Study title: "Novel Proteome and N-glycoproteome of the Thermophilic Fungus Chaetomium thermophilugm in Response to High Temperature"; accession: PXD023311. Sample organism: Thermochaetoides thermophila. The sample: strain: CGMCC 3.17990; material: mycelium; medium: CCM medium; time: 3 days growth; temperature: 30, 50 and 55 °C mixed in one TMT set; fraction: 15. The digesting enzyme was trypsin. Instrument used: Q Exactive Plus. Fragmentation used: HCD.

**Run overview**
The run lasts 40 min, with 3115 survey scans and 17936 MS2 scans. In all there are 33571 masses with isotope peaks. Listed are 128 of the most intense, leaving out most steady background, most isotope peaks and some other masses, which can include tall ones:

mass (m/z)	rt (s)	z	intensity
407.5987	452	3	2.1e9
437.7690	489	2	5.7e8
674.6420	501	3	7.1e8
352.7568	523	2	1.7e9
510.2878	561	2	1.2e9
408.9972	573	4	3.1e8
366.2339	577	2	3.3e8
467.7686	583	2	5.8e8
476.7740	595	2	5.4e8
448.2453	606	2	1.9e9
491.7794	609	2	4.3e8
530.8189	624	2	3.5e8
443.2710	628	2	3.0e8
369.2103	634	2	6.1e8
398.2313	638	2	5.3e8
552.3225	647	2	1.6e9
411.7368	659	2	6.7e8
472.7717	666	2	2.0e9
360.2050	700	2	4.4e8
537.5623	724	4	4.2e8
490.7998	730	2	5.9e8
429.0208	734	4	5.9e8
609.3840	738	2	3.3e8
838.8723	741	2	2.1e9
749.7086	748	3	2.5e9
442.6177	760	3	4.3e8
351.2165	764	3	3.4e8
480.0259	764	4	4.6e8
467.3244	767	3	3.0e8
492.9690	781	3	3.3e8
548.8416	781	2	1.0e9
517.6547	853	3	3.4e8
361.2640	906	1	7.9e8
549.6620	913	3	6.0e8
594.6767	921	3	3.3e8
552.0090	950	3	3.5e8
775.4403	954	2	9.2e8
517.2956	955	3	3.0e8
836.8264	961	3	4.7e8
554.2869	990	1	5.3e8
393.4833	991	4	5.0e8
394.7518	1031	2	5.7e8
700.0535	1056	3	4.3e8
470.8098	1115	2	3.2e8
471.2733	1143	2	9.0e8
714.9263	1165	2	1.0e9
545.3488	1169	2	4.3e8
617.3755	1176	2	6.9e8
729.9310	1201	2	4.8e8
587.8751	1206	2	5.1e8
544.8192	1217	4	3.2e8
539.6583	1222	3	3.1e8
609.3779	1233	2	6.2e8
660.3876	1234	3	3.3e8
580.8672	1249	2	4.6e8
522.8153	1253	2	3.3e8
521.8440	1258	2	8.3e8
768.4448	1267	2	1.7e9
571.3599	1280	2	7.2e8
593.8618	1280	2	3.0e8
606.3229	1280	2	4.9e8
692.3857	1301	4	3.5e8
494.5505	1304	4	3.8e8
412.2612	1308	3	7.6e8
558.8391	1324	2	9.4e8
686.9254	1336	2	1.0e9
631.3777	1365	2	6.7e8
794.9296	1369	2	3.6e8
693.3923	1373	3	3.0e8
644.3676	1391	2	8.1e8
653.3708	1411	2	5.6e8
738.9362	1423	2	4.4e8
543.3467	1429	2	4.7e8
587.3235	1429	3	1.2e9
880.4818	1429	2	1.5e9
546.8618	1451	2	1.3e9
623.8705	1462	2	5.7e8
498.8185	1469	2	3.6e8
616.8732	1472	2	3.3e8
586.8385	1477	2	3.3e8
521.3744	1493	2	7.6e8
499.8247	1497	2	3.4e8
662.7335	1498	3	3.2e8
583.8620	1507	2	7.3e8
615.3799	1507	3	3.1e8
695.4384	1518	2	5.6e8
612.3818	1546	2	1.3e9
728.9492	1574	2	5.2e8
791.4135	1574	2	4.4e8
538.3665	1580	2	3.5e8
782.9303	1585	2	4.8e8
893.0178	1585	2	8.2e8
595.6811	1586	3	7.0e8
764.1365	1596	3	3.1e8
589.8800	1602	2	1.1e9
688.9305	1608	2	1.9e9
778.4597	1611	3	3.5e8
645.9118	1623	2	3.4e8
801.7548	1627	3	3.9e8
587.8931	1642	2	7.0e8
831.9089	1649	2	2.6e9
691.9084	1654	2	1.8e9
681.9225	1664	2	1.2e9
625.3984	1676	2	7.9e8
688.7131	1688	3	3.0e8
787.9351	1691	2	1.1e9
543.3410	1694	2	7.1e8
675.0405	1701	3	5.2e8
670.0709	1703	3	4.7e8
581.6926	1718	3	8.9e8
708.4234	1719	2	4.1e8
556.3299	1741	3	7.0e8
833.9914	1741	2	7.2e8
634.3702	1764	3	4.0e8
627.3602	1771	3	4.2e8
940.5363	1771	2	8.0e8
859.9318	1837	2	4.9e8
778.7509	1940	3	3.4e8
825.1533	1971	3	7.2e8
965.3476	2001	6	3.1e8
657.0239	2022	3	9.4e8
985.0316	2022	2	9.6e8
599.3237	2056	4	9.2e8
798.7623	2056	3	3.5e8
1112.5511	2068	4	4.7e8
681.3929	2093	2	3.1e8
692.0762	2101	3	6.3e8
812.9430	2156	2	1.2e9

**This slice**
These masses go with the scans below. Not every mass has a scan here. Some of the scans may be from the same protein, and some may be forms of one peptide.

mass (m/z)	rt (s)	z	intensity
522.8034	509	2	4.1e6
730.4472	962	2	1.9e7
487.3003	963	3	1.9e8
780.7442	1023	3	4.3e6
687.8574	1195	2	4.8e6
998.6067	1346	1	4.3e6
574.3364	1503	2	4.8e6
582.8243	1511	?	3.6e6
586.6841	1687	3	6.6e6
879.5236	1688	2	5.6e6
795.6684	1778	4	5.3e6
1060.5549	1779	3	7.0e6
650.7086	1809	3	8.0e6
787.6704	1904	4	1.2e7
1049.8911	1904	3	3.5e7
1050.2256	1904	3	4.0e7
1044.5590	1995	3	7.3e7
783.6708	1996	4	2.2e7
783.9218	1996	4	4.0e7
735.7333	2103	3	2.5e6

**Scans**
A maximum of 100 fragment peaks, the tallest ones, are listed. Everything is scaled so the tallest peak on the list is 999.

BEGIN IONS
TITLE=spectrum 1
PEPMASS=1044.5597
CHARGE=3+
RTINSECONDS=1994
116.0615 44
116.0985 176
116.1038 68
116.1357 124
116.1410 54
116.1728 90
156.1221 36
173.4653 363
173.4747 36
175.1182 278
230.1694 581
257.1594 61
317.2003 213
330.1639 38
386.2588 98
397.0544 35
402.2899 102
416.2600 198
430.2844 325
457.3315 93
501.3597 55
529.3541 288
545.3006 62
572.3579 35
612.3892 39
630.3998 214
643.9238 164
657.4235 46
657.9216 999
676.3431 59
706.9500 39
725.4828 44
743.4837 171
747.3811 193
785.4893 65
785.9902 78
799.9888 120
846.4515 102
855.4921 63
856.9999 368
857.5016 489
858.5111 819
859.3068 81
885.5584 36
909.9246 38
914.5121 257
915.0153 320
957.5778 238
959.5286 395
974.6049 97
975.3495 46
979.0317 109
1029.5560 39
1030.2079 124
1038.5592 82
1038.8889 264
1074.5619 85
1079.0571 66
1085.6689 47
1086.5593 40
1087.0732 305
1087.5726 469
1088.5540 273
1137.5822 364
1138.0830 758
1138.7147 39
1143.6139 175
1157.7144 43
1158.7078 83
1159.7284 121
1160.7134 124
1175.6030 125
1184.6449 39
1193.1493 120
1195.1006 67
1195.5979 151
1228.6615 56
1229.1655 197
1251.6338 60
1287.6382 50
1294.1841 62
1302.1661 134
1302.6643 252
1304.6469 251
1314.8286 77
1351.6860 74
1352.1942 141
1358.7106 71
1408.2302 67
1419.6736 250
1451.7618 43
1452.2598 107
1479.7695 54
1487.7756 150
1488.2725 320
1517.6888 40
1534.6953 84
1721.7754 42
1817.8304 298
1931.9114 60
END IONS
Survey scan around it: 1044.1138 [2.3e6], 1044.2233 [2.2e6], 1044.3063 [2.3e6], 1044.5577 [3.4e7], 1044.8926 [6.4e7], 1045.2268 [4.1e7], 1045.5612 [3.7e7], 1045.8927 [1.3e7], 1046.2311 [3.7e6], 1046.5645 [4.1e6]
Assignments: b8++ at 657.9216 | b6 at 858.5111 | y18++ 13C at 1138.0830 | intact tag at 230.1694 | b11++ 13C at 857.5016 | b15++ 13C at 1087.5726 | y9 at 959.5286 | b11++ at 856.9999 | y18++ at 1137.5822 | b2 at 430.2844 | b12++ 13C at 915.0153 | b15++ at 1087.0732 | y16 at 1817.8304 | b3 at 529.3541 | y1 at 175.1182 | precursor-NH3+++ at 1038.8889 | b12++ at 914.5121 | y21++ 13C at 1302.6643 | y12 at 1304.6469 | y13 at 1419.6736 | b7 at 957.5778 | b4 at 630.3998 | b1 at 317.2003 | y4 at 416.2600 | y7 at 747.3811 | b16++ at 1143.6139 | b5 at 743.4837 | y19++ 13C at 1195.5979 | y22++ 13C at 1352.1942 | y21++ at 1302.1661 | y11 at 1175.6030 | b17++ at 1193.1493 | b13++ at 979.0317 | y8 at 846.4515 | a2 at 402.2899 | int VK(tmt) at 457.3315 | y10 at 1074.5619 | y14 at 1534.6953 | precursor-H2O+++ at 1038.5592 | b8 at 1314.8286 | y22++ at 1351.6860 | b20++ at 1358.7106 | y19++ at 1195.1006 | y23++ at 1408.2302 | b19++ at 1294.1841 | y5 at 545.3006 | y2-NH3 at 257.1594 | y20++ at 1251.6338 | y6 at 676.3431 | b18++ at 1228.6615 | a3 at 501.3597 | y14-NH3 at 1517.6888 | b14++ at 1029.5560 | b4-H2O at 612.3892 | b17-NH3++ at 1184.6449 | y6-NH3++ at 330.1639 | int DVK(tmt) at 572.3579
Peptide call: (tmt)-SLVTLDVK(tmt)PWDDETDLVAMEAAVR
Confidence: 0.99
Close rivals: nothing close
Protein: Elongation factor 1-beta (CTHT_0047780, G0SAU1, Chaetomium thermophilum)

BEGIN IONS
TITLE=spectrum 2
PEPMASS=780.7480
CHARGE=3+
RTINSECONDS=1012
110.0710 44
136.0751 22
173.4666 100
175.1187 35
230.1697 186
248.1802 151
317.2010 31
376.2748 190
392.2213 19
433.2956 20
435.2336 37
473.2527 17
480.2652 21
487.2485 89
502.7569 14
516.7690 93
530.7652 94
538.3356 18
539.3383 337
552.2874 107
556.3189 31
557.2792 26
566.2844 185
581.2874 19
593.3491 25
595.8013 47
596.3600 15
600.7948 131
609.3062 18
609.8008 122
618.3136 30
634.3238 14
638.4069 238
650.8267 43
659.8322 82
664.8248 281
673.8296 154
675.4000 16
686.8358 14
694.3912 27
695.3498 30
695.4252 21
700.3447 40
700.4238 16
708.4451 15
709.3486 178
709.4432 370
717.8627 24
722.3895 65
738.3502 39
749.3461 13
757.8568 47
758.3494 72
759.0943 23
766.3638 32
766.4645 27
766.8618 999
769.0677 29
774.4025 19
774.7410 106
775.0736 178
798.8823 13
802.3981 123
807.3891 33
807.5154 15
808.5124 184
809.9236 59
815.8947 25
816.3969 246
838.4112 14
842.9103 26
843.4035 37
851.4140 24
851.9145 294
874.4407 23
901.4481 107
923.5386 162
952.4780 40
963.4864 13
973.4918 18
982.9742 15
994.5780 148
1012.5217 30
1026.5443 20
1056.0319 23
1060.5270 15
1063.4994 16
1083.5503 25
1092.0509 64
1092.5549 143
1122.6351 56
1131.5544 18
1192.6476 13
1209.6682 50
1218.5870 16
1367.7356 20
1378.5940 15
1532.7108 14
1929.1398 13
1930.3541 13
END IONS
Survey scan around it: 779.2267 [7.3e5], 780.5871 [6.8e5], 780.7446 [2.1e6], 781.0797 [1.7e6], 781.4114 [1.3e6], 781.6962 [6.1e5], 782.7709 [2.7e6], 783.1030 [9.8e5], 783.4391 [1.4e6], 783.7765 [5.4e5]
Assignments: b12++ at 766.8618 | y4 at 709.4432 | y2 at 539.3383 | b14++ at 851.9145 | b10-H2O++ at 664.8248 | b13++ at 816.3969 | y3 at 638.4069 | y1 at 376.2748 | intact tag at 230.1697 | b8++ at 566.2844 | y5 at 808.5124 | b11++ at 709.3486 | precursor-NH3+++ at 775.0736 | y6 at 923.5386 | b10++ at 673.8296 | y7 at 994.5780 | b9-H2O++ at 600.7948 | b9++ at 609.8008 | b15++ at 901.4481 | precursor-H2O+++ at 774.7410 | b7++ at 530.7652 | b6++ at 487.2485 | b12-NH3++ at 758.3494 | b4 at 722.3895 | y13++ at 809.9236 | y8 at 1122.6351 | y9 at 1209.6682 | b12-H2O++ at 757.8568 | H immonium at 110.0710 | b11-H2O++ at 700.3447 | b14-NH3++ at 843.4035 | b13-H2O++ at 807.3891 | b1 at 317.2010 | y16++ at 1012.5217 | a4 at 694.3912 | b14-H2O++ at 842.9103 | b8-H2O++ at 557.2792 | b3 at 593.3491 | y14++ at 874.4407 | Y immonium at 136.0751 | b2 at 480.2652 | y11 at 1367.7356 | b6 at 973.4918 | b8 at 1131.5544 | b9 at 1218.5870 | b7 at 1060.5270 | b16++ at 982.9742 | b12 at 1532.7108 | y9-NH3 at 1192.6476
Peptide call: (tmt)-SYIEGH(cam)SASQADVAVYK(tmt)
Confidence: 0.75
Close rivals: something unlisted - 0.25
Protein: Elongation factor 1-beta (CTHT_0047780, G0SAU1, Chaetomium thermophilum), if the peptide is right

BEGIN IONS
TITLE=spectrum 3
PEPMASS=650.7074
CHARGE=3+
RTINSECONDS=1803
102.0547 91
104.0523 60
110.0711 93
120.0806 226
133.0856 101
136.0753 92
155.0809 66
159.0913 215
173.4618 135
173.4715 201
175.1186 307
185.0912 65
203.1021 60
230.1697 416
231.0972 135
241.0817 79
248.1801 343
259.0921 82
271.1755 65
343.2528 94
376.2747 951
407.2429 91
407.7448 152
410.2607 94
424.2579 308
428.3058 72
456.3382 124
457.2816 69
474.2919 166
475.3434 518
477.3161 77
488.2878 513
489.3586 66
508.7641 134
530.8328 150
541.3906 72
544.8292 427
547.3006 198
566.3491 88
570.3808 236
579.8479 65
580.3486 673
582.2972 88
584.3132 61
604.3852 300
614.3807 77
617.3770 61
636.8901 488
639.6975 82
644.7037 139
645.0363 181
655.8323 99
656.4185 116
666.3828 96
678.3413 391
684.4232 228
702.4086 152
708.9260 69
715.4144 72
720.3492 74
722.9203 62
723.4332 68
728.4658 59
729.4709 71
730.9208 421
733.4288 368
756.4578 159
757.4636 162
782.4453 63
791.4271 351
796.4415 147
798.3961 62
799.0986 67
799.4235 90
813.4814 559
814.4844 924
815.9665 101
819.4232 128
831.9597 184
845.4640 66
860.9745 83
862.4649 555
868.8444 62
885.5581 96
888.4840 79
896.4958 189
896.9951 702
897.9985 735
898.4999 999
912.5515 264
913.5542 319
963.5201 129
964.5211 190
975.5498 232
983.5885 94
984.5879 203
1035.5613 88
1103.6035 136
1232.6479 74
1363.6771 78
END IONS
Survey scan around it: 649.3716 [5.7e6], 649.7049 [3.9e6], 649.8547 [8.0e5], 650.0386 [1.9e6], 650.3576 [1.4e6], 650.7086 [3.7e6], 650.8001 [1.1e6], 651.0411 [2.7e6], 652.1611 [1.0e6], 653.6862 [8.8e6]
Assignments: b6++ at 580.3486 | y8 at 862.4649 | b4++ at 488.2878 | b7++ at 636.8901 | b5++ at 544.8292 | b9++ at 730.9208 | intact tag at 230.1697 | y6 at 678.3413 | y7 at 791.4271 | b3++ at 424.2579 | y1 at 175.1186 | y9 at 975.5498 | y5 at 547.3006 | b11++ at 831.9597 | precursor-NH3+++ at 645.0363 | b8++ at 702.4086 | b10++ at 796.4415 | precursor-H2O+++ at 644.7037 | y10 at 1103.6035 | E immonium at 102.0547 | y12 at 1363.6771 | y11 at 1232.6479 | y2-NH3 at 271.1755 | M immonium at 104.0523
Peptide call: (tmt)-K(tmt)MEQLAIMGMALR
Confidence: 0.99
Close rivals: nothing close
Protein: EKC/KEOPS complex subunit CGI121 (CTHT_0074650, G0SI63, Chaetomium thermophilum)

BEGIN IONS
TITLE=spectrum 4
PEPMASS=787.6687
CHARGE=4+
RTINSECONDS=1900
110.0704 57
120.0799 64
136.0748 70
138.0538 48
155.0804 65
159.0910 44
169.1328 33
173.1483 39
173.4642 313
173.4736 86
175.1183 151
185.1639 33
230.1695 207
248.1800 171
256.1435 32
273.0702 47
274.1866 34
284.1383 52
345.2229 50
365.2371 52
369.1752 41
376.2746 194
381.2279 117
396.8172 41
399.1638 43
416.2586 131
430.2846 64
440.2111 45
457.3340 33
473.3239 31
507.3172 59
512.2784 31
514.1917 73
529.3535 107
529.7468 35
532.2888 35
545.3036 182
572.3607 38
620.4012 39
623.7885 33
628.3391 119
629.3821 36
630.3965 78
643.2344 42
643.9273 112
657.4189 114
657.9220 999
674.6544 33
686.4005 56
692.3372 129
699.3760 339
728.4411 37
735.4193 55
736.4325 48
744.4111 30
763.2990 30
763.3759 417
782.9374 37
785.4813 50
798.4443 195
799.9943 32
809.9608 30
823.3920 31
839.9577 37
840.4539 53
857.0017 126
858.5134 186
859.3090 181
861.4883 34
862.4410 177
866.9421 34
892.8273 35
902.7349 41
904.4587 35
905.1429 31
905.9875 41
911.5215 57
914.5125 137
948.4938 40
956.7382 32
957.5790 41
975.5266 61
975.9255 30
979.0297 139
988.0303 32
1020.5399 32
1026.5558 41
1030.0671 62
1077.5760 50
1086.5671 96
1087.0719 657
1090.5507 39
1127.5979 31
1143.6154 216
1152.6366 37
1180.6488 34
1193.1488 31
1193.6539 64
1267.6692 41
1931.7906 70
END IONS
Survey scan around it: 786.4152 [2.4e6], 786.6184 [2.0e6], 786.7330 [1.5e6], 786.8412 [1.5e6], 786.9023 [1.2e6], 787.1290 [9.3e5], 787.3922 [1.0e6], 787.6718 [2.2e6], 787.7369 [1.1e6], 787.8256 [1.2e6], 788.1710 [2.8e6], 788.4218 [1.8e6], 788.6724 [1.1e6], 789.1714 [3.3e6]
Relative to scan 1, this peptide measures about 15.99 Da heavier. Recurring here: that scan's b12++, b13++, b15++, b16++, b17++, y1, y4 and y5. Shifted by that mass: scan 1's y6 to 692.3372, y7 to 763.3759, y8 to 862.4410, y9 to 975.5266, y10 to 1090.5507.
Assignments: b8++ at 657.9220 | b15++ at 1087.0719 | y7 at 763.3759 | y7-CH4SO at 699.3760 | b16++ at 1143.6154 | intact tag at 230.1695 | y8-CH4SO at 798.4443 | b6 at 858.5134 | y5 at 545.3036 | y8 at 862.4410 | y1 at 175.1183 | b13++ at 979.0297 | b12++ at 914.5125 | y4 at 416.2586 | y6 at 692.3372 | b11++ at 857.0017 | y6-CH4SO at 628.3391 | b3 at 529.3535 | b4 at 630.3965 | int PWDD at 514.1917 | b2 at 430.2846 | b17++ 13C at 1193.6539 | y9 at 975.5266 | int PW at 284.1383 | y3 at 345.2229 | W immonium at 159.0910 | int PWD at 399.1638 | int PWDDE at 643.2344 | b7 at 957.5790 | y10-CH4SO at 1026.5558 | y10 at 1090.5507 | int DVK(tmt) at 572.3607 | y2 at 274.1866 | int VK(tmt) at 457.3340 | int PW-CO at 256.1435 | b17++ at 1193.1488 | y11-CH4SO at 1127.5979
Peptide call: (tmt)-SLVTLDVK(tmt)PWDDETDLVAM(ox)EAAVR
Confidence: 0.99
Close rivals: nothing close
Protein: Elongation factor 1-beta (CTHT_0047780, G0SAU1, Chaetomium thermophilum)

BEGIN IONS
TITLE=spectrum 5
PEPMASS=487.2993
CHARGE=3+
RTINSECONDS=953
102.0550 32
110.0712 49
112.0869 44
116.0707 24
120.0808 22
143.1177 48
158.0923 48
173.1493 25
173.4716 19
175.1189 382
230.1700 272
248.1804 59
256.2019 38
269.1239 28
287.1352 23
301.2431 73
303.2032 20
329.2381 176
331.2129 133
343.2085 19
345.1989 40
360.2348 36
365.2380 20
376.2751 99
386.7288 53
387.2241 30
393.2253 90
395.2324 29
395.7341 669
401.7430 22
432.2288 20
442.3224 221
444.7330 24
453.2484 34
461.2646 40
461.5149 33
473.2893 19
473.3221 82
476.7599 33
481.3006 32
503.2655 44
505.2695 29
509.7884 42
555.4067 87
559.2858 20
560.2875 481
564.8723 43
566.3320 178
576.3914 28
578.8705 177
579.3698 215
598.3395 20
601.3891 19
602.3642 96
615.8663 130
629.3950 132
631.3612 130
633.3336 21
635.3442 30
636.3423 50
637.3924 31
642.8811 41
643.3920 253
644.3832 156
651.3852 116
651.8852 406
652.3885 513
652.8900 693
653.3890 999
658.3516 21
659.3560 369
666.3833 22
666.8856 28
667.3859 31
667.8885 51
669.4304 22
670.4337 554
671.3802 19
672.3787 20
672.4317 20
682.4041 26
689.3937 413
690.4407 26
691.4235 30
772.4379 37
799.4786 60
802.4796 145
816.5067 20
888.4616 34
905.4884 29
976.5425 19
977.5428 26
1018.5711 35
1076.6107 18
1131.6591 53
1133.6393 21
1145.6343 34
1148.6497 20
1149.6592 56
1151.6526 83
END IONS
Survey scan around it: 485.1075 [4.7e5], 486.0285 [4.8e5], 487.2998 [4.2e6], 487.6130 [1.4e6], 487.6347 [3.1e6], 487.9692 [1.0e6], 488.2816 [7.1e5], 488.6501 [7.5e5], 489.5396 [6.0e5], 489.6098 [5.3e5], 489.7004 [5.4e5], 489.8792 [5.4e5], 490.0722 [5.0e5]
Assignments: y4++ at 395.7341 | b4 at 670.4337 | y1 at 175.1189 | intact tag at 230.1700 | b7++ at 643.3920 | b2 at 442.3224 | b6++ 13C at 579.3698 | y7++ at 566.3320 | b6++ at 578.8705 | b1 at 329.2381 | y3++ at 331.2129 | b3 at 555.4067 | a1 at 301.2431 | b5 at 799.4786 | y7 at 1131.6591 | y4-H2O++ at 386.7288 | y1-NH3 at 158.0923 | R-NH3 immonium at 112.0869 | y6++ at 509.7884 | y6 at 1018.5711 | y5++ at 453.2484 | y5-NH3 at 888.4616 | precursor-H2O+++ at 481.3006 | E immonium at 102.0550 | y4-NH3++ at 387.2241 | y5 at 905.4884 | y5-NH3++ at 444.7330 | y2-NH3 at 287.1352
Peptide call: (tmt)-VILDEK(tmt)ER
Confidence: 0.99
Close rivals: nothing close
Protein: 40S ribosomal protein S7 (CTHT_0021240, G0S8C4, Chaetomium thermophilum)

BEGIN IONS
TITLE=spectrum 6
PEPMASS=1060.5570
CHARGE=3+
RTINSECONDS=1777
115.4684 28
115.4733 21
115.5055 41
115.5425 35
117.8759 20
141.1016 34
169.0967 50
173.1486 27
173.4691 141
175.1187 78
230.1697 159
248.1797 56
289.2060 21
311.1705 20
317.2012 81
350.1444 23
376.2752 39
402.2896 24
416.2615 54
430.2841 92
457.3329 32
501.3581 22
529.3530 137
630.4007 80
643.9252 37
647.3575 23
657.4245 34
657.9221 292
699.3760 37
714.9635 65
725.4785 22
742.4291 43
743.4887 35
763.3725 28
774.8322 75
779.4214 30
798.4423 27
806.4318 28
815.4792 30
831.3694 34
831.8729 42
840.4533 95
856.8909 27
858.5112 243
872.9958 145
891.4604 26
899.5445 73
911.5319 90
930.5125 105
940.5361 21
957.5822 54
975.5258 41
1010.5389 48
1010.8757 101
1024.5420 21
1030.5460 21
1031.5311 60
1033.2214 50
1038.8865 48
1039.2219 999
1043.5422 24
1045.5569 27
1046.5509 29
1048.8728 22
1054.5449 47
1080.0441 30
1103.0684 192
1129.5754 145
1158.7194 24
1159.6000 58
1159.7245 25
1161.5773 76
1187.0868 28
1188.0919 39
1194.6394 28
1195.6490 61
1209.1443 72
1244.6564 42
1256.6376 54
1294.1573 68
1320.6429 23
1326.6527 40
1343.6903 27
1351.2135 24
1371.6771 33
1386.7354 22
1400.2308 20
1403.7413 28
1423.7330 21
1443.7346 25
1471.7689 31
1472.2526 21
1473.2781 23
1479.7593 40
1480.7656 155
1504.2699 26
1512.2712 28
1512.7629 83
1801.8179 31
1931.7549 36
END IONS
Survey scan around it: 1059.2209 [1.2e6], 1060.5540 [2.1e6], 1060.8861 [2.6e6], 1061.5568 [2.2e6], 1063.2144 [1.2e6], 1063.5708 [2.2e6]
Relative to scan 4, the neutral mass is about 32.00 Da heavier. Recurring here: that scan's b4, b6, b7, b8++, y1, y4, y7 and y9. Moved by the same mass, divided by the ion's charge: that scan's b11++ to 872.9958, b12++ to 930.5125, b15++ to 1103.0684, b16++ to 1159.6000, b17++ to 1209.1443.
Assignments: precursor-CH4SO+++ at 1039.2219 | b8++ at 657.9221 | b6 at 858.5112 | b15++ at 1103.0684 | intact tag at 230.1697 | y18-CH4SO++ at 1129.5754 | b11++ at 872.9958 | b3 at 529.3530 | b12++ at 930.5125 | b2 at 430.2841 | y9-CH4SO at 911.5319 | b1 at 317.2012 | b4 at 630.4007 | y1 at 175.1187 | y18++ at 1161.5773 | b17++ at 1209.1443 | b16++ at 1159.6000 | y4 at 416.2615 | y12-CH4SO at 1256.6376 | b7 at 957.5822 | precursor-H2O+++ at 1054.5449 | b18++ at 1244.6564 | y9 at 975.5258 | y7-CH4SO at 699.3760 | b5 at 743.4887 | y13-CH4SO at 1371.6771 | y16-CH4SO at 1801.8179 | b10++ at 815.4792 | y7 at 763.3725 | b14++ at 1045.5569 | y8-CH4SO at 798.4423 | a2 at 402.2896 | y12 at 1320.6429 | b5-H2O at 725.4785 | a3 at 501.3581 | a1 at 289.2060
Peptide call: (tmt)-SLVTLDVK(tmt)PW(diox)DDETDLVAM(ox)EAAVR
Confidence: 0.85
Close rivals: something unlisted - 0.15
Protein: Elongation factor 1-beta (CTHT_0047780, G0SAU1, Chaetomium thermophilum)

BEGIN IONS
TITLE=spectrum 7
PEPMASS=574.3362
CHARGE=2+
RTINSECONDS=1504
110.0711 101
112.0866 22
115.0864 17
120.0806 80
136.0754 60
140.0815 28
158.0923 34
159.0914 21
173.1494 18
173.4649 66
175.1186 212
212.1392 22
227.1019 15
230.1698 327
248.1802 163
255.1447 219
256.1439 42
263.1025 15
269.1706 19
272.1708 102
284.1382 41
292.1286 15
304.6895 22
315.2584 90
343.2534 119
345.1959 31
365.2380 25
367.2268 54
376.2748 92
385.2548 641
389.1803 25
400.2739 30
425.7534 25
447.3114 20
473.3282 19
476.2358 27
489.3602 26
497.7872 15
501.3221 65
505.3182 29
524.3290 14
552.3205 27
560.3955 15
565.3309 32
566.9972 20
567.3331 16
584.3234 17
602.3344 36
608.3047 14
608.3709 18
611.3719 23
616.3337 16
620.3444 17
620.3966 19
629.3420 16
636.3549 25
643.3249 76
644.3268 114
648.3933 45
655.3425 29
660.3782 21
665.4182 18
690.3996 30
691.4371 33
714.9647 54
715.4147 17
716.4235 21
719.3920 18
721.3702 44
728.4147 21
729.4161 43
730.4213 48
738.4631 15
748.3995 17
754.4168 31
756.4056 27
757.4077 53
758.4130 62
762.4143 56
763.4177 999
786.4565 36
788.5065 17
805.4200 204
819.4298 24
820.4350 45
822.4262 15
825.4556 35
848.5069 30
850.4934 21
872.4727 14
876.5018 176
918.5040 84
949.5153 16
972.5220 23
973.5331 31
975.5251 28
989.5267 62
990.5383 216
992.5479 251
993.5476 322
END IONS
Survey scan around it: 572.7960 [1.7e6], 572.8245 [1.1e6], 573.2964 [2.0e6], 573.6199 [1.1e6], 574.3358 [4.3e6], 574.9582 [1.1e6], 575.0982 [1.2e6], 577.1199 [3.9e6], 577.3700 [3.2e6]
Assignments: b5 at 763.4177 | y3 at 385.2548 | intact tag at 230.1698 | y2-NH3 at 255.1447 | y1 at 175.1186 | y7 at 805.4200 | b6 at 876.5018 | b1 at 343.2534 | y2 at 272.1708 | a1 at 315.2584 | F immonium at 120.0806 | b3 at 501.3221 | b4 at 648.3933 | y1-NH3 at 158.0923 | precursor-H2O++ at 565.3309 | b2 at 400.2739 | a6 at 848.5069 | R-NH3 immonium at 112.0866 | a3 at 473.3282 | a4 at 620.3966 | y6 at 748.3995 | y5-H2O at 629.3420 | int FD at 263.1025
Peptide call: (tmt)-IGTFDLPR
Confidence: 0.99
Close rivals: nothing close
Protein: Selenoprotein O (CTHT_0006020, G0RYA7, Chaetomium thermophilum)

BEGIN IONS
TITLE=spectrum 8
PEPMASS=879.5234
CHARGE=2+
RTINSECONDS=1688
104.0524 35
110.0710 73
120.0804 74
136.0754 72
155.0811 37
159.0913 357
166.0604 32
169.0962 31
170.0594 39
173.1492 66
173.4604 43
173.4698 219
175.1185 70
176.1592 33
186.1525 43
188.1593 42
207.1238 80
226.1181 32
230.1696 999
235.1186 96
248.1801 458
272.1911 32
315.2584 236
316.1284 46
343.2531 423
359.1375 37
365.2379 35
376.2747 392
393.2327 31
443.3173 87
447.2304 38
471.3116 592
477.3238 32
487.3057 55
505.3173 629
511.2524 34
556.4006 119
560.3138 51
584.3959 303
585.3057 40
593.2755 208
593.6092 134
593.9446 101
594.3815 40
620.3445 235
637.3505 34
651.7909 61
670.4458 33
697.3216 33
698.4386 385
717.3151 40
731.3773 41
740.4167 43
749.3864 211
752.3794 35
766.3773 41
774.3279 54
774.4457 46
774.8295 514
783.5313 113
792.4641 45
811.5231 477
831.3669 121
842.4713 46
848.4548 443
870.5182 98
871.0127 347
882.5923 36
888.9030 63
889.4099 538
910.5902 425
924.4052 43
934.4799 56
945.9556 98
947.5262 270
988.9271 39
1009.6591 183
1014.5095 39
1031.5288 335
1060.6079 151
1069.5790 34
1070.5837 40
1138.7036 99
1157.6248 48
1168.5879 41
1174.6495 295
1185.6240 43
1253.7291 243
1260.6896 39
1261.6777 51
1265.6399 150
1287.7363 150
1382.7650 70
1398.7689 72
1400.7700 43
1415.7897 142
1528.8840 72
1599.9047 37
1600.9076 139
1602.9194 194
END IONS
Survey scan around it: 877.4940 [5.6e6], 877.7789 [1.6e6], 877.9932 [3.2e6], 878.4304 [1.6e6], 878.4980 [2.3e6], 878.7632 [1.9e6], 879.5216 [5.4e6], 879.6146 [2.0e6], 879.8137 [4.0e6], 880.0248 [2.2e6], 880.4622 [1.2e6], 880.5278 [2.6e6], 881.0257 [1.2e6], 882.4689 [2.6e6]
Assignments: intact tag at 230.1696 | y2 at 505.3173 | b2 at 471.3116 | b5 at 811.5231 | y5 at 848.4548 | b6 at 910.5902 | b1 at 343.2531 | y1 at 376.2747 | b4 at 698.4386 | precursor-NH3++ at 871.0127 | b3 at 584.3959 | y8 at 1174.6495 | y6 at 947.5262 | b9 at 1253.7291 | a1 at 315.2584 | y3 at 620.3445 | y4 at 749.3864 | b7 at 1009.6591 | y7 at 1060.6079 | y9 at 1287.7363 | y10 at 1415.7897 | a3 at 556.4006 | a5 at 783.5313 | b8 at 1138.7036 | precursor-H2O++ at 870.5182 | a2 at 443.3173 | y10-NH3 at 1398.7689 | b10 at 1382.7650 | y2-H2O at 487.3057 | y8-NH3 at 1157.6248 | y4-H2O at 731.3773 | a6 at 882.5923 | a4 at 670.4458
Peptide call: (tmt)-LQINLVVEDEK(tmt)
Confidence: 0.99
Close rivals: nothing close
Protein: Elongation factor 1-beta (CTHT_0047780, G0SAU1, Chaetomium thermophilum)

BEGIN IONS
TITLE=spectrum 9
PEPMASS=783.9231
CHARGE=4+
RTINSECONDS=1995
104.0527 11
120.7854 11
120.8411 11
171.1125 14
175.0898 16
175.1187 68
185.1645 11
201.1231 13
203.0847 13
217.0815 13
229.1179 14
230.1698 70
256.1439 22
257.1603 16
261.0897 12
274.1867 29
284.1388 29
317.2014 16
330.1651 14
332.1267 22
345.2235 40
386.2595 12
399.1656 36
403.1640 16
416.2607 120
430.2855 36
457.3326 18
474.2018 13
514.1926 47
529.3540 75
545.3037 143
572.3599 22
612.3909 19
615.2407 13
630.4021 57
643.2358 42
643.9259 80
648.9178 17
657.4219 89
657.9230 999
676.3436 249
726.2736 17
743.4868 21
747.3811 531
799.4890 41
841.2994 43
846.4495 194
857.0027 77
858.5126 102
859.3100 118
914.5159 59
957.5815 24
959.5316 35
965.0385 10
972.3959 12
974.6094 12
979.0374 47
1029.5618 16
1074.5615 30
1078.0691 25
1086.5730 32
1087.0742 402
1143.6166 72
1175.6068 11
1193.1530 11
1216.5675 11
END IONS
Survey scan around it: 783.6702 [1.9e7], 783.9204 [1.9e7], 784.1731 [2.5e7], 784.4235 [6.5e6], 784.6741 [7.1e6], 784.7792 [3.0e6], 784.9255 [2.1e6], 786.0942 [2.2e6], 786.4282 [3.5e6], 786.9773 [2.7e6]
Assignments: b8++ at 657.9230 | y7 at 747.3811 | b15++ at 1087.0742 | y6 at 676.3436 | y8 at 846.4495 | y5 at 545.3037 | y4 at 416.2607 | b6 at 858.5126 | b11++ at 857.0027 | b3 at 529.3540 | b16++ at 1143.6166 | intact tag at 230.1698 | y1 at 175.1187 | b12++ at 914.5159 | b4 at 630.4021 | b13++ at 979.0374 | int PWDD at 514.1926 | int PWDDE at 643.2358 | b10++ at 799.4890 | y3 at 345.2235 | b2 at 430.2855 | int PWD at 399.1656 | y9 at 959.5316 | y10 at 1074.5615 | y2 at 274.1867 | int PW at 284.1388 | b15-H2O++ at 1078.0691 | b7 at 957.5815 | int AME at 332.1267 | int PW-CO at 256.1439 | int DVK(tmt) at 572.3599 | b5 at 743.4868 | b4-H2O at 612.3909 | int VK(tmt) at 457.3326 | b8-H2O++ at 648.9178 | int AM-CO at 175.0898 | b1 at 317.2014 | b14++ at 1029.5618 | y2-NH3 at 257.1603 | int AMEA at 403.1640 | y6-NH3++ at 330.1651 | int VA at 171.1125 | int LD at 229.1179 | int TD at 217.0815 | int AM at 203.0847 | int VT at 201.1231 | int ME at 261.0897 | M immonium at 104.0527 | b17++ at 1193.1530 | y11 at 1175.6068
Peptide call: (tmt)-SLVTLDVK(tmt)PWDDETDLVAMEAAVR via the M+1 peak
Confidence: 0.99
Close rivals: nothing close
Protein: Elongation factor 1-beta (CTHT_0047780, G0SAU1, Chaetomium thermophilum)

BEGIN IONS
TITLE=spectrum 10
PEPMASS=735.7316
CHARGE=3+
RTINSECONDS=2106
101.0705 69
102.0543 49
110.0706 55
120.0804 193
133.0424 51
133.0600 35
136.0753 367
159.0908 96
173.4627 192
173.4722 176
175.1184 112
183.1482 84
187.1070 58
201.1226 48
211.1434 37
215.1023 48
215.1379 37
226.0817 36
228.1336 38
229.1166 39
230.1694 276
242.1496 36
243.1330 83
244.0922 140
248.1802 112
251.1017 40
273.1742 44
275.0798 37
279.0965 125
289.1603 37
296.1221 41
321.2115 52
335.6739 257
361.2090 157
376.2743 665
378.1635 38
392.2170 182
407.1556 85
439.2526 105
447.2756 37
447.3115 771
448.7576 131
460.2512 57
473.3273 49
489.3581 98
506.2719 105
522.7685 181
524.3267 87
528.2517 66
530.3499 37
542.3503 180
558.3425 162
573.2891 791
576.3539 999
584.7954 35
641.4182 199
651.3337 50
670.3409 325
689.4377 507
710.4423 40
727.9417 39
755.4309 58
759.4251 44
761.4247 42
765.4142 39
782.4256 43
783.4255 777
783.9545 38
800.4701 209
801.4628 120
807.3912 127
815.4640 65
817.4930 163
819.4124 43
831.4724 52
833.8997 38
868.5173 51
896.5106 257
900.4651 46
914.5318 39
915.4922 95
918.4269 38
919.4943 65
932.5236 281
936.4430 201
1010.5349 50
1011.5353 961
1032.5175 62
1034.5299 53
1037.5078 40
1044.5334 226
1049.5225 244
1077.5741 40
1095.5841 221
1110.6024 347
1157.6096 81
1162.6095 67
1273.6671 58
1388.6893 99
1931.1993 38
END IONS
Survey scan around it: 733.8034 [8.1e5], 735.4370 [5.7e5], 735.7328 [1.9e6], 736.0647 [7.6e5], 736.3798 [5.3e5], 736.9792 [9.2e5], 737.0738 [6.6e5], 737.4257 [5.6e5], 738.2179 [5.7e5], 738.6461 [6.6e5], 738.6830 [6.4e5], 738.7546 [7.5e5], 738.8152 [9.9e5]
Assignments: y3 at 576.3539 | b7 at 1011.5353 | b3 at 573.2891 | b5 at 783.4255 | y2 at 447.3115 | y1 at 376.2743 | y4 at 689.4377 | Y immonium at 136.0753 | b8 at 1110.6024 | b4 at 670.3409 | y6 at 932.5236 | intact tag at 230.1694 | b6 at 896.5106 | y7 at 1095.5841 | y5-NH3 at 800.4701 | y5 at 817.4930 | y3-H2O at 558.3425 | b1 at 361.2090 | int DQ at 244.0922 | int YD at 279.0965 | int DPLL at 439.2526 | b10 at 1388.6893 | y6-NH3 at 915.4922 | int YDQ at 407.1556 | int PL-CO at 183.1482 | int LE at 243.1330 | Q immonium at 101.0705 | int DV-CO at 187.1070 | b9 at 1273.6671 | a5 at 755.4309 | a6 at 868.5173 | int PDPLLD at 651.3337 | E immonium at 102.0543 | int LD-CO at 201.1226 | int DV at 215.1023 | y11-H2O++ at 759.4251 | int YD-CO at 251.1017 | y7-H2O at 1077.5741 | b5-H2O at 765.4142 | int LD at 229.1166 | int DVY at 378.1635 | int LE-CO at 215.1379 | int PL at 211.1434 | int QL at 242.1496
Peptide call: (tmt)-MPDPLLDVYDQLEAK(tmt)
Confidence: 0.99
Close rivals: nothing close
Protein: Importin N-terminal domain-containing protein (CTHT_0048410, G0SB02, Chaetomium thermophilum)

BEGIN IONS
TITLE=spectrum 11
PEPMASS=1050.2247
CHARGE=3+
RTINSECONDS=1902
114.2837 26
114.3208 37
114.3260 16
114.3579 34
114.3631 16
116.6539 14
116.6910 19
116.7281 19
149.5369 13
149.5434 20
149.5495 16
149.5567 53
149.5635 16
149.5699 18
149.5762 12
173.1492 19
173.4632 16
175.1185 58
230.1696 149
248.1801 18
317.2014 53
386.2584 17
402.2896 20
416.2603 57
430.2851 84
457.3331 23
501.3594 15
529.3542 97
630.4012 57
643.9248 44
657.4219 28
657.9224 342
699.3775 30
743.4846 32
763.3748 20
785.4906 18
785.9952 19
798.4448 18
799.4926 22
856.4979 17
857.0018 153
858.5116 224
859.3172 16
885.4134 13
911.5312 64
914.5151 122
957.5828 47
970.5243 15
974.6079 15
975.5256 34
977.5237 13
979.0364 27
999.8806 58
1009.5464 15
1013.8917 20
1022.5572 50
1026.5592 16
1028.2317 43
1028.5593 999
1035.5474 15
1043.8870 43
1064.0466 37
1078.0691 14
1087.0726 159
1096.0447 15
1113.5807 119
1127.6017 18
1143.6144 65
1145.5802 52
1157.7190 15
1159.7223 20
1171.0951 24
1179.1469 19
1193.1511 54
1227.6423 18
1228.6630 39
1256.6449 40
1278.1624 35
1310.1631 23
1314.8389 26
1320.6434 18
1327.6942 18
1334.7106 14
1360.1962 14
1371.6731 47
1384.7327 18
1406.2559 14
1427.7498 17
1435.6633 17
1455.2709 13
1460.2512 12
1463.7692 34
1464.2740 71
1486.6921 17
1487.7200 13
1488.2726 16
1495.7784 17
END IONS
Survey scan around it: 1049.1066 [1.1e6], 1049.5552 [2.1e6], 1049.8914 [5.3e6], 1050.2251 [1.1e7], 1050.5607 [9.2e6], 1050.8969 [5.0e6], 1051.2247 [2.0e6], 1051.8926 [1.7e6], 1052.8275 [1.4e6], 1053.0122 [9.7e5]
Assignments: precursor-CH4SO+++ at 1028.5593 | b8++ at 657.9224 | b6 at 858.5116 | b15++ at 1087.0726 | b11++ at 857.0018 | intact tag at 230.1696 | b12++ at 914.5151 | y18-CH4SO++ at 1113.5807 | b3 at 529.3542 | b2 at 430.2851 | b16++ at 1143.6144 | y9-CH4SO at 911.5312 | y1 at 175.1185 | y4 at 416.2603 | b4 at 630.4012 | b17++ at 1193.1511 | b1 at 317.2014 | y18++ at 1145.5802 | b7 at 957.5828 | y13-CH4SO at 1371.6731 | precursor-H2O+++ at 1043.8870 | y12-CH4SO at 1256.6449 | b18++ at 1228.6630 | y17-CH4SO++ at 1064.0466 | y21-CH4SO++ at 1278.1624 | y9 at 975.5256 | b5 at 743.4846 | y7-CH4SO at 699.3775 | b13++ at 979.0364 | b8 at 1314.8389 | int VK(tmt) at 457.3331 | y21++ at 1310.1631 | b10++ at 799.4926 | y7 at 763.3748 | a2 at 402.2896 | y12 at 1320.6434 | y11-CH4SO at 1127.6017 | y8-CH4SO at 798.4448 | y13 at 1435.6633 | y14-CH4SO at 1486.6921 | y10-CH4SO at 1026.5592 | y17++ at 1096.0447 | a3 at 501.3594 | b13-NH3++ at 970.5243 | b15-H2O++ at 1078.0691
Peptide call: (tmt)-SLVTLDVK(tmt)PWDDETDLVAM(ox)EAAVR via the M+1 peak
Confidence: 0.99
Close rivals: nothing close
Protein: Elongation factor 1-beta (CTHT_0047780, G0SAU1, Chaetomium thermophilum)

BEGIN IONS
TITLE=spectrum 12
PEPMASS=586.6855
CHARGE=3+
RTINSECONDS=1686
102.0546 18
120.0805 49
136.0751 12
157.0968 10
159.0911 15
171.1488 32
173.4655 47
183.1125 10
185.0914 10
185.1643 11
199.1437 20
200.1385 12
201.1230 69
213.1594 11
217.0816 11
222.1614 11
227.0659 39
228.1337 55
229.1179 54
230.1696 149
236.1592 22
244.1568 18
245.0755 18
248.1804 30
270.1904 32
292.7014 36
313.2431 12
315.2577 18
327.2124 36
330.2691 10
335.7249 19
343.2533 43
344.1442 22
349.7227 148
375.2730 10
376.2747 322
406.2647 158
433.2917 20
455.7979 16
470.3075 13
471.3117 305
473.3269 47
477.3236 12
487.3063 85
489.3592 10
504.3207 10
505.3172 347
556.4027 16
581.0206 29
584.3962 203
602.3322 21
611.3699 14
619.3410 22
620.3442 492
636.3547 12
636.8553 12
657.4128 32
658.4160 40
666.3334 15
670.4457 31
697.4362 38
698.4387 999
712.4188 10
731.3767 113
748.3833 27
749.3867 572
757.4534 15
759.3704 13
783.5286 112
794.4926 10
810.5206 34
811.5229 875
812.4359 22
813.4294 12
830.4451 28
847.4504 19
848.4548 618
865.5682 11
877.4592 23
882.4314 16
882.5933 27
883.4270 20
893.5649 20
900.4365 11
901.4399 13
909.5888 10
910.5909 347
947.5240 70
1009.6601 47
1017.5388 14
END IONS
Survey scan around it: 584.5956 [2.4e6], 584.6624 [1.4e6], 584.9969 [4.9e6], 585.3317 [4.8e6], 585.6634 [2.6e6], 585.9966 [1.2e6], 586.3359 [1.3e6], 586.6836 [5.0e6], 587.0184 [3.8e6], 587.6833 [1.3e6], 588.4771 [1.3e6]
Same neutral mass as scan 8, at another charge and at about the same time. Recurring here: scan 8's b6, b7, y1, y2, y3, y4, y5 and y6.
Assignments: b4 at 698.4387 | b5 at 811.5229 | y5 at 848.4548 | y4 at 749.3867 | y3 at 620.3442 | y2 at 505.3172 | b6 at 910.5909 | y1 at 376.2747 | b2 at 471.3117 | b3 at 584.3962 | intact tag at 230.1696 | y4-H2O at 731.3767 | a5 at 783.5286 | y2-H2O at 487.3063 | y6 at 947.5240 | int VE-CO at 201.1230 | int IN at 228.1337 | int VE at 229.1179 | b7 at 1009.6601 | b1 at 343.2533 | int ED-H2O at 227.0659 | int VV-CO at 171.1488 | a4 at 670.4457 | y5-H2O at 830.4451 | a6 at 882.5933 | int VED at 344.1442 | y3-H2O at 602.3322 | int VV at 199.1437 | b6-NH3 at 893.5649 | int ED at 245.0755 | E immonium at 102.0546 | a1 at 315.2577 | y2-H2O++ at 244.1568 | a3 at 556.4027 | int IN-CO at 200.1385 | int ED-CO at 217.0816 | int LV-CO at 185.1643 | int LV at 213.1594 | b5-NH3 at 794.4926
Peptide call: (tmt)-LQINLVVEDEK(tmt)
Confidence: 0.99
Close rivals: nothing close
Protein: Elongation factor 1-beta (CTHT_0047780, G0SAU1, Chaetomium thermophilum)

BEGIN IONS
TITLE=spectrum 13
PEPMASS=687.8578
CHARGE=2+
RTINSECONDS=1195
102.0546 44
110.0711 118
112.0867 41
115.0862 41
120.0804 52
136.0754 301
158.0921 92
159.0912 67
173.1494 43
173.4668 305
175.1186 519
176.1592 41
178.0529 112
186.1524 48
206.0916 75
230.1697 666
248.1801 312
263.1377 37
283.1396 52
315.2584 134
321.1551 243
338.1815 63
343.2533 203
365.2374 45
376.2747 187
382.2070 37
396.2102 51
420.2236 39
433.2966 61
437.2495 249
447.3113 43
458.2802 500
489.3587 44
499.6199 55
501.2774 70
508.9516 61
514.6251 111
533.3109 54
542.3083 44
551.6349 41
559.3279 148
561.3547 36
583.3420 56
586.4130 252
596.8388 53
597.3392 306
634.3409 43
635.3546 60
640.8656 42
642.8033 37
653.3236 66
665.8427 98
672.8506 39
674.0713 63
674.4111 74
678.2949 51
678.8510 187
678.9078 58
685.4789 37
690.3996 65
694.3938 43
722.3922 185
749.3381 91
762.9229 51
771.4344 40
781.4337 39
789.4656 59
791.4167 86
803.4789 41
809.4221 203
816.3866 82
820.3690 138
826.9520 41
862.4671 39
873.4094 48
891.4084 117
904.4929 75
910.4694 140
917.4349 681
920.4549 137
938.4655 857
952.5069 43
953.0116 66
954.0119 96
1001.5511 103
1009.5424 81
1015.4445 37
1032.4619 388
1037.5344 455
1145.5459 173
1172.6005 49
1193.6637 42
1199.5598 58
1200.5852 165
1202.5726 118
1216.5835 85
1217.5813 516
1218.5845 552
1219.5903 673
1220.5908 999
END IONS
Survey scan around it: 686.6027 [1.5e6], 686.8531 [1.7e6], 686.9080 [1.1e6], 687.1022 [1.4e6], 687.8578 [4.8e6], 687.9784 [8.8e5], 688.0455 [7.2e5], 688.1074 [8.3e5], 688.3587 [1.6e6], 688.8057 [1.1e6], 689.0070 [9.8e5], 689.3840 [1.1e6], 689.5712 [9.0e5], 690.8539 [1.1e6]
Assignments: b6 at 938.4655 | y7 at 917.4349 | intact tag at 230.1697 | y1 at 175.1186 | b2 at 458.2802 | b7 at 1037.5344 | y8 at 1032.4619 | Y immonium at 136.0754 | y3 at 437.2495 | y2-NH3 at 321.1551 | b1 at 343.2533 | b5 at 809.4221 | precursor-H2O++ at 678.8510 | b4 at 722.3922 | b8 at 1200.5852 | b3 at 559.3279 | a6 at 910.4694 | b6-H2O at 920.4549 | a1 at 315.2584 | y1-NH3 at 158.0921 | b5-H2O at 791.4167 | y6 at 816.3866 | a7 at 1009.5424 | y5 at 653.3236 | y2 at 338.1815 | a8 at 1172.6005 | E immonium at 102.0546 | a4 at 694.3938 | R-NH3 immonium at 112.0867 | y3-NH3 at 420.2236 | int VY at 263.1377
Peptide call: (tmt)-LDTYSEVYR
Confidence: 0.99
Close rivals: nothing close
Protein: 40S ribosomal protein S7 (CTHT_0021240, G0S8C4, Chaetomium thermophilum)

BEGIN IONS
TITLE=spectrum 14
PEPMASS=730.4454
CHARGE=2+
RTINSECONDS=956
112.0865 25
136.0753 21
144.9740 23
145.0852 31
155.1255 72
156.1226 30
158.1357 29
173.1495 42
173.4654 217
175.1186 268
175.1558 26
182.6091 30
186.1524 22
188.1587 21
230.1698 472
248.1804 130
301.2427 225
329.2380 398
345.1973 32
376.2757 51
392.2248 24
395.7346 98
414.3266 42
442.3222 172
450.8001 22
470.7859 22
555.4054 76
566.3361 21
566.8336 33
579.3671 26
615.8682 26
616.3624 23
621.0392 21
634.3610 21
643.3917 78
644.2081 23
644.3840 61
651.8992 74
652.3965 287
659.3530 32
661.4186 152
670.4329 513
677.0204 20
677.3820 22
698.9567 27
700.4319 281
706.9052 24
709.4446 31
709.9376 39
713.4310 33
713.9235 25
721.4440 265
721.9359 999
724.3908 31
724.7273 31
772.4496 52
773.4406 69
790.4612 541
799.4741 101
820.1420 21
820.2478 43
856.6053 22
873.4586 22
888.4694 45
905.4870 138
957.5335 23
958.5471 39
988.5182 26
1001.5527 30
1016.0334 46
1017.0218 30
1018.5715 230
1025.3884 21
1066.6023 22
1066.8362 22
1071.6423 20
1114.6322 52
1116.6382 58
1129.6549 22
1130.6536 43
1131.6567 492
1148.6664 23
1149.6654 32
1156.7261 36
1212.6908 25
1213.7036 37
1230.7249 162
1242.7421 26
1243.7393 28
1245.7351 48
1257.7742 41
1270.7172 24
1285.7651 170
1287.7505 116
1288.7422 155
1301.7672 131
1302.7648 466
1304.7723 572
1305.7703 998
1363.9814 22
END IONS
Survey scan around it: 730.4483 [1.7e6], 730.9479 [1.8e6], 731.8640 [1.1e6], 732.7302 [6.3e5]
The same neutral mass as scan 5, in a different charge state and at about the same time. The peaks in common include that scan's b5, b7++, y1, y4++, y5, y6, y7 and y7++.
Assignments: precursor-NH3++ at 721.9359 | y4 at 790.4612 | b4 at 670.4329 | y7 at 1131.6567 | intact tag at 230.1698 | b1 at 329.2380 | y1 at 175.1186 | precursor-H2O++ at 721.4440 | y6 at 1018.5715 | a1 at 301.2427 | b2 at 442.3222 | b7 at 1285.7651 | y3 at 661.4186 | y5 at 905.4870 | b5 at 799.4741 | y4++ at 395.7346 | b7++ at 643.3917 | b3 at 555.4054 | y4-NH3 at 773.4406 | y7-NH3 at 1114.6322 | y4-H2O at 772.4496 | y5-NH3 at 888.4694 | a2 at 414.3266 | a7 at 1257.7742 | b6 at 1156.7261 | y6-NH3 at 1001.5527 | R-NH3 immonium at 112.0865 | y7++ at 566.3361
Peptide call: (tmt)-VILDEK(tmt)ER
Confidence: 0.99
Close rivals: nothing close
Protein: 40S ribosomal protein S7 (CTHT_0021240, G0S8C4, Chaetomium thermophilum)

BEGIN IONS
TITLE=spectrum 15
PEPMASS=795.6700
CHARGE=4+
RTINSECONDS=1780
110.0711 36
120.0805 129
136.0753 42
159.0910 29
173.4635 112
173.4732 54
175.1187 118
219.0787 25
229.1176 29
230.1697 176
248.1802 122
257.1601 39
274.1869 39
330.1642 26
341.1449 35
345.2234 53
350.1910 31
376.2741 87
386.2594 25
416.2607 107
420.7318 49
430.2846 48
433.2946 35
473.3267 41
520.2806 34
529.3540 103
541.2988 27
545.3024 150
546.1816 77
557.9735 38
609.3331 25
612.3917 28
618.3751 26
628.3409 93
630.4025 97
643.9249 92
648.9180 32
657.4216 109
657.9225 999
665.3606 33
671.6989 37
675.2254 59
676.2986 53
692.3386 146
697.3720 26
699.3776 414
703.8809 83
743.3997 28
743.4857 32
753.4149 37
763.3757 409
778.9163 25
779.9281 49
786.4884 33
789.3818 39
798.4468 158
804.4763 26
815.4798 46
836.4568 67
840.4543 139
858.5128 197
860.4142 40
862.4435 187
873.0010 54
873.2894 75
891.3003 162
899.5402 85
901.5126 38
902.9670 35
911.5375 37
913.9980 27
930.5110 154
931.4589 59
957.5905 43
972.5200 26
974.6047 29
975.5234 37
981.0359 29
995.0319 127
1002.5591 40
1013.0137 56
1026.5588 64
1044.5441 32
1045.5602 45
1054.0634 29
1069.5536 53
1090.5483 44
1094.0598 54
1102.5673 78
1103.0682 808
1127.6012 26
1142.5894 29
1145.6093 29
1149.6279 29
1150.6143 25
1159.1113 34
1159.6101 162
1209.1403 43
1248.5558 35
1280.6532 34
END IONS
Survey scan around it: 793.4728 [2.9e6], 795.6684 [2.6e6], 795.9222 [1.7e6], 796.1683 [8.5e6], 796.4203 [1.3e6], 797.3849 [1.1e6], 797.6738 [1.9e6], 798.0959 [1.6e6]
Same neutral mass as scan 6, in a different charge state and at about the same time. Shared peaks include that scan's b14++, b15++, b16++, b17++, y1, y4, y7 and y9.
Assignments: b8++ at 657.9225 | b15++ at 1103.0682 | y7-CH4SO at 699.3776 | y7 at 763.3757 | b6 at 858.5128 | y8 at 862.4435 | intact tag at 230.1697 | b16++ at 1159.6101 | y8-CH4SO at 798.4468 | b12++ at 930.5110 | y5 at 545.3024 | y6 at 692.3386 | b13++ at 995.0319 | y1 at 175.1187 | y4 at 416.2607 | b3 at 529.3540 | b4 at 630.4025 | y6-CH4SO at 628.3409 | int PW(diox)DD at 546.1816 | y10-CH4SO at 1026.5588 | int PW(diox)DDE at 675.2254 | b11++ at 873.0010 | b15-H2O++ at 1094.0598 | y3 at 345.2234 | b2 at 430.2846 | b10++ at 815.4798 | b14++ at 1045.5602 | y10 at 1090.5483 | b17++ at 1209.1403 | y2-NH3 at 257.1601 | y2 at 274.1869 | y9 at 975.5234 | b5 at 743.4857 | b8-H2O++ at 648.9180 | int LD at 229.1176 | W immonium at 159.0910 | b4-H2O at 612.3917 | y11-CH4SO at 1127.6012 | int TLD at 330.1642 | int AM(ox) at 219.0787 | b16-H2O++ at 1150.6143
Peptide call: (tmt)-SLVTLDVK(tmt)PW(diox)DDETDLVAM(ox)EAAVR
Confidence: 0.85
Close rivals: something unlisted - 0.15
Protein: Elongation factor 1-beta (CTHT_0047780, G0SAU1, Chaetomium thermophilum)

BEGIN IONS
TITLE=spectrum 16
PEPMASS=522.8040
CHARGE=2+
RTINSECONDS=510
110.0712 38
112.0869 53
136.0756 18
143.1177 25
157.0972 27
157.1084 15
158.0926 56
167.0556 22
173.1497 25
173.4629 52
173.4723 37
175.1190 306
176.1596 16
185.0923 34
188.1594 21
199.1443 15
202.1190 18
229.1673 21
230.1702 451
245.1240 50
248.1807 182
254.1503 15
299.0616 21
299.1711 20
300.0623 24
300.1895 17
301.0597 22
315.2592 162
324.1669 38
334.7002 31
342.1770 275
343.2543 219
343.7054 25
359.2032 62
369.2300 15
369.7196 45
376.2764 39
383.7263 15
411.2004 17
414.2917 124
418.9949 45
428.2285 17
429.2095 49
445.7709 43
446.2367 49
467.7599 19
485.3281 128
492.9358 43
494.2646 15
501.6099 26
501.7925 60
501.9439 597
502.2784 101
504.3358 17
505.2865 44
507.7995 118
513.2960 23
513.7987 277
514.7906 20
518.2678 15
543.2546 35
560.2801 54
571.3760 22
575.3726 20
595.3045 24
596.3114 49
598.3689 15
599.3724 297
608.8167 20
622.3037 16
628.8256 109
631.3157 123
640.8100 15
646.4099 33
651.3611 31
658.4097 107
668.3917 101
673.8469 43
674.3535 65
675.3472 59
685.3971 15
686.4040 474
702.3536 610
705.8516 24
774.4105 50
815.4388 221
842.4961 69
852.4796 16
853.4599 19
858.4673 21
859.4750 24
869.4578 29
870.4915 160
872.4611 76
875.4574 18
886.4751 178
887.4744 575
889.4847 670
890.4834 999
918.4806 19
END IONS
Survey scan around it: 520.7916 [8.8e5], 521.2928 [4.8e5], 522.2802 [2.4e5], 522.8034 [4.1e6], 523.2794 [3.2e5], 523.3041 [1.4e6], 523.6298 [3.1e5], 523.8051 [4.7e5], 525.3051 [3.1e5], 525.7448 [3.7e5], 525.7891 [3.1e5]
Assignments: y7 at 702.3536 | b5 at 686.4040 | intact tag at 230.1702 | y1 at 175.1190 | b4 at 599.3724 | precursor-H2O++ at 513.7987 | y3-NH3 at 342.1770 | b1 at 343.2543 | a1 at 315.2592 | b7 at 870.4915 | b3 at 485.3281 | b2 at 414.2917 | y6 at 631.3157 | a5 at 658.4097 | b5-H2O at 668.3917 | a7 at 842.4961 | y3 at 359.2032 | y1-NH3 at 158.0926 | y5 at 560.2801 | R-NH3 immonium at 112.0869 | y2-NH3 at 245.1240 | y4 at 446.2367 | y4-NH3 at 429.2095 | y5-NH3 at 543.2546 | a4 at 571.3760 | b7-NH3 at 853.4599 | y4-H2O at 428.2285 | b7-H2O at 852.4796 | y1-H2O at 157.1084
Peptide call: (tmt)-IAANSPSR
Confidence: 0.99
Close rivals: nothing close
Protein: 40S ribosomal protein S7 (CTHT_0021240, G0S8C4, Chaetomium thermophilum)

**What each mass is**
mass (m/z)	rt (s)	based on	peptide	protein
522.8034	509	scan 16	(tmt)-IAANSPSR	40S ribosomal protein S7 (G0S8C4)
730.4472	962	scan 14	(tmt)-VILDEK(tmt)ER	40S ribosomal protein S7 (G0S8C4)
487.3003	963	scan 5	(tmt)-VILDEK(tmt)ER	40S ribosomal protein S7 (G0S8C4)
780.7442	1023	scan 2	(tmt)-SYIEGH(cam)SASQADVAVYK(tmt) (uncertain)	Elongation factor 1-beta (G0SAU1), if the peptide is right
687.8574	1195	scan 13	(tmt)-LDTYSEVYR	40S ribosomal protein S7 (G0S8C4)
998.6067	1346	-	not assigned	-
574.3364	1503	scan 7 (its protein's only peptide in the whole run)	(tmt)-IGTFDLPR	Selenoprotein O (G0RYA7) (rests on one peptide)
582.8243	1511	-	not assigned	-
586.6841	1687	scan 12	(tmt)-LQINLVVEDEK(tmt)	Elongation factor 1-beta (G0SAU1)
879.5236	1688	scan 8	(tmt)-LQINLVVEDEK(tmt)	Elongation factor 1-beta (G0SAU1)
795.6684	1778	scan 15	(tmt)-SLVTLDVK(tmt)PW(diox)DDETDLVAM(ox)EAAVR	Elongation factor 1-beta (G0SAU1)
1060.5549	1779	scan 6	(tmt)-SLVTLDVK(tmt)PW(diox)DDETDLVAM(ox)EAAVR	Elongation factor 1-beta (G0SAU1)
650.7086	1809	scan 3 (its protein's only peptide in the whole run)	(tmt)-K(tmt)MEQLAIMGMALR	EKC/KEOPS complex subunit CGI121 (G0SI63) (rests on one peptide)
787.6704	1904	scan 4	(tmt)-SLVTLDVK(tmt)PWDDETDLVAM(ox)EAAVR	Elongation factor 1-beta (G0SAU1)
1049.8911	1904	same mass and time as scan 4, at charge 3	(tmt)-SLVTLDVK(tmt)PWDDETDLVAM(ox)EAAVR	Elongation factor 1-beta (G0SAU1)
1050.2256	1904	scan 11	(tmt)-SLVTLDVK(tmt)PWDDETDLVAM(ox)EAAVR via the M+1 peak	Elongation factor 1-beta (G0SAU1)
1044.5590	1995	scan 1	(tmt)-SLVTLDVK(tmt)PWDDETDLVAMEAAVR	Elongation factor 1-beta (G0SAU1)
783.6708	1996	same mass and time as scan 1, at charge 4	(tmt)-SLVTLDVK(tmt)PWDDETDLVAMEAAVR	Elongation factor 1-beta (G0SAU1)
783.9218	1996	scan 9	(tmt)-SLVTLDVK(tmt)PWDDETDLVAMEAAVR via the M+1 peak	Elongation factor 1-beta (G0SAU1)
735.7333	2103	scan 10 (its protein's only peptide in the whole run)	(tmt)-MPDPLLDVYDQLEAK(tmt)	Importin N-terminal domain-containing protein (G0SB02) (rests on one peptide)

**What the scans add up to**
- Scans 1, 4, 6, 8, 9, 11, 12 and 15: 2 peptides of Elongation factor 1-beta (CTHT_0047780, G0SAU1, Chaetomium thermophilum). These scans cover residues 141-164 and 188-198 of its 226 residues. Scan 2 may belong here too.
- Scans 5, 13, 14 and 16: 3 peptides of 40S ribosomal protein S7 (CTHT_0021240, G0S8C4, Chaetomium thermophilum). These scans cover residues 9-16, 162-169 and 176-184 of its 203 residues.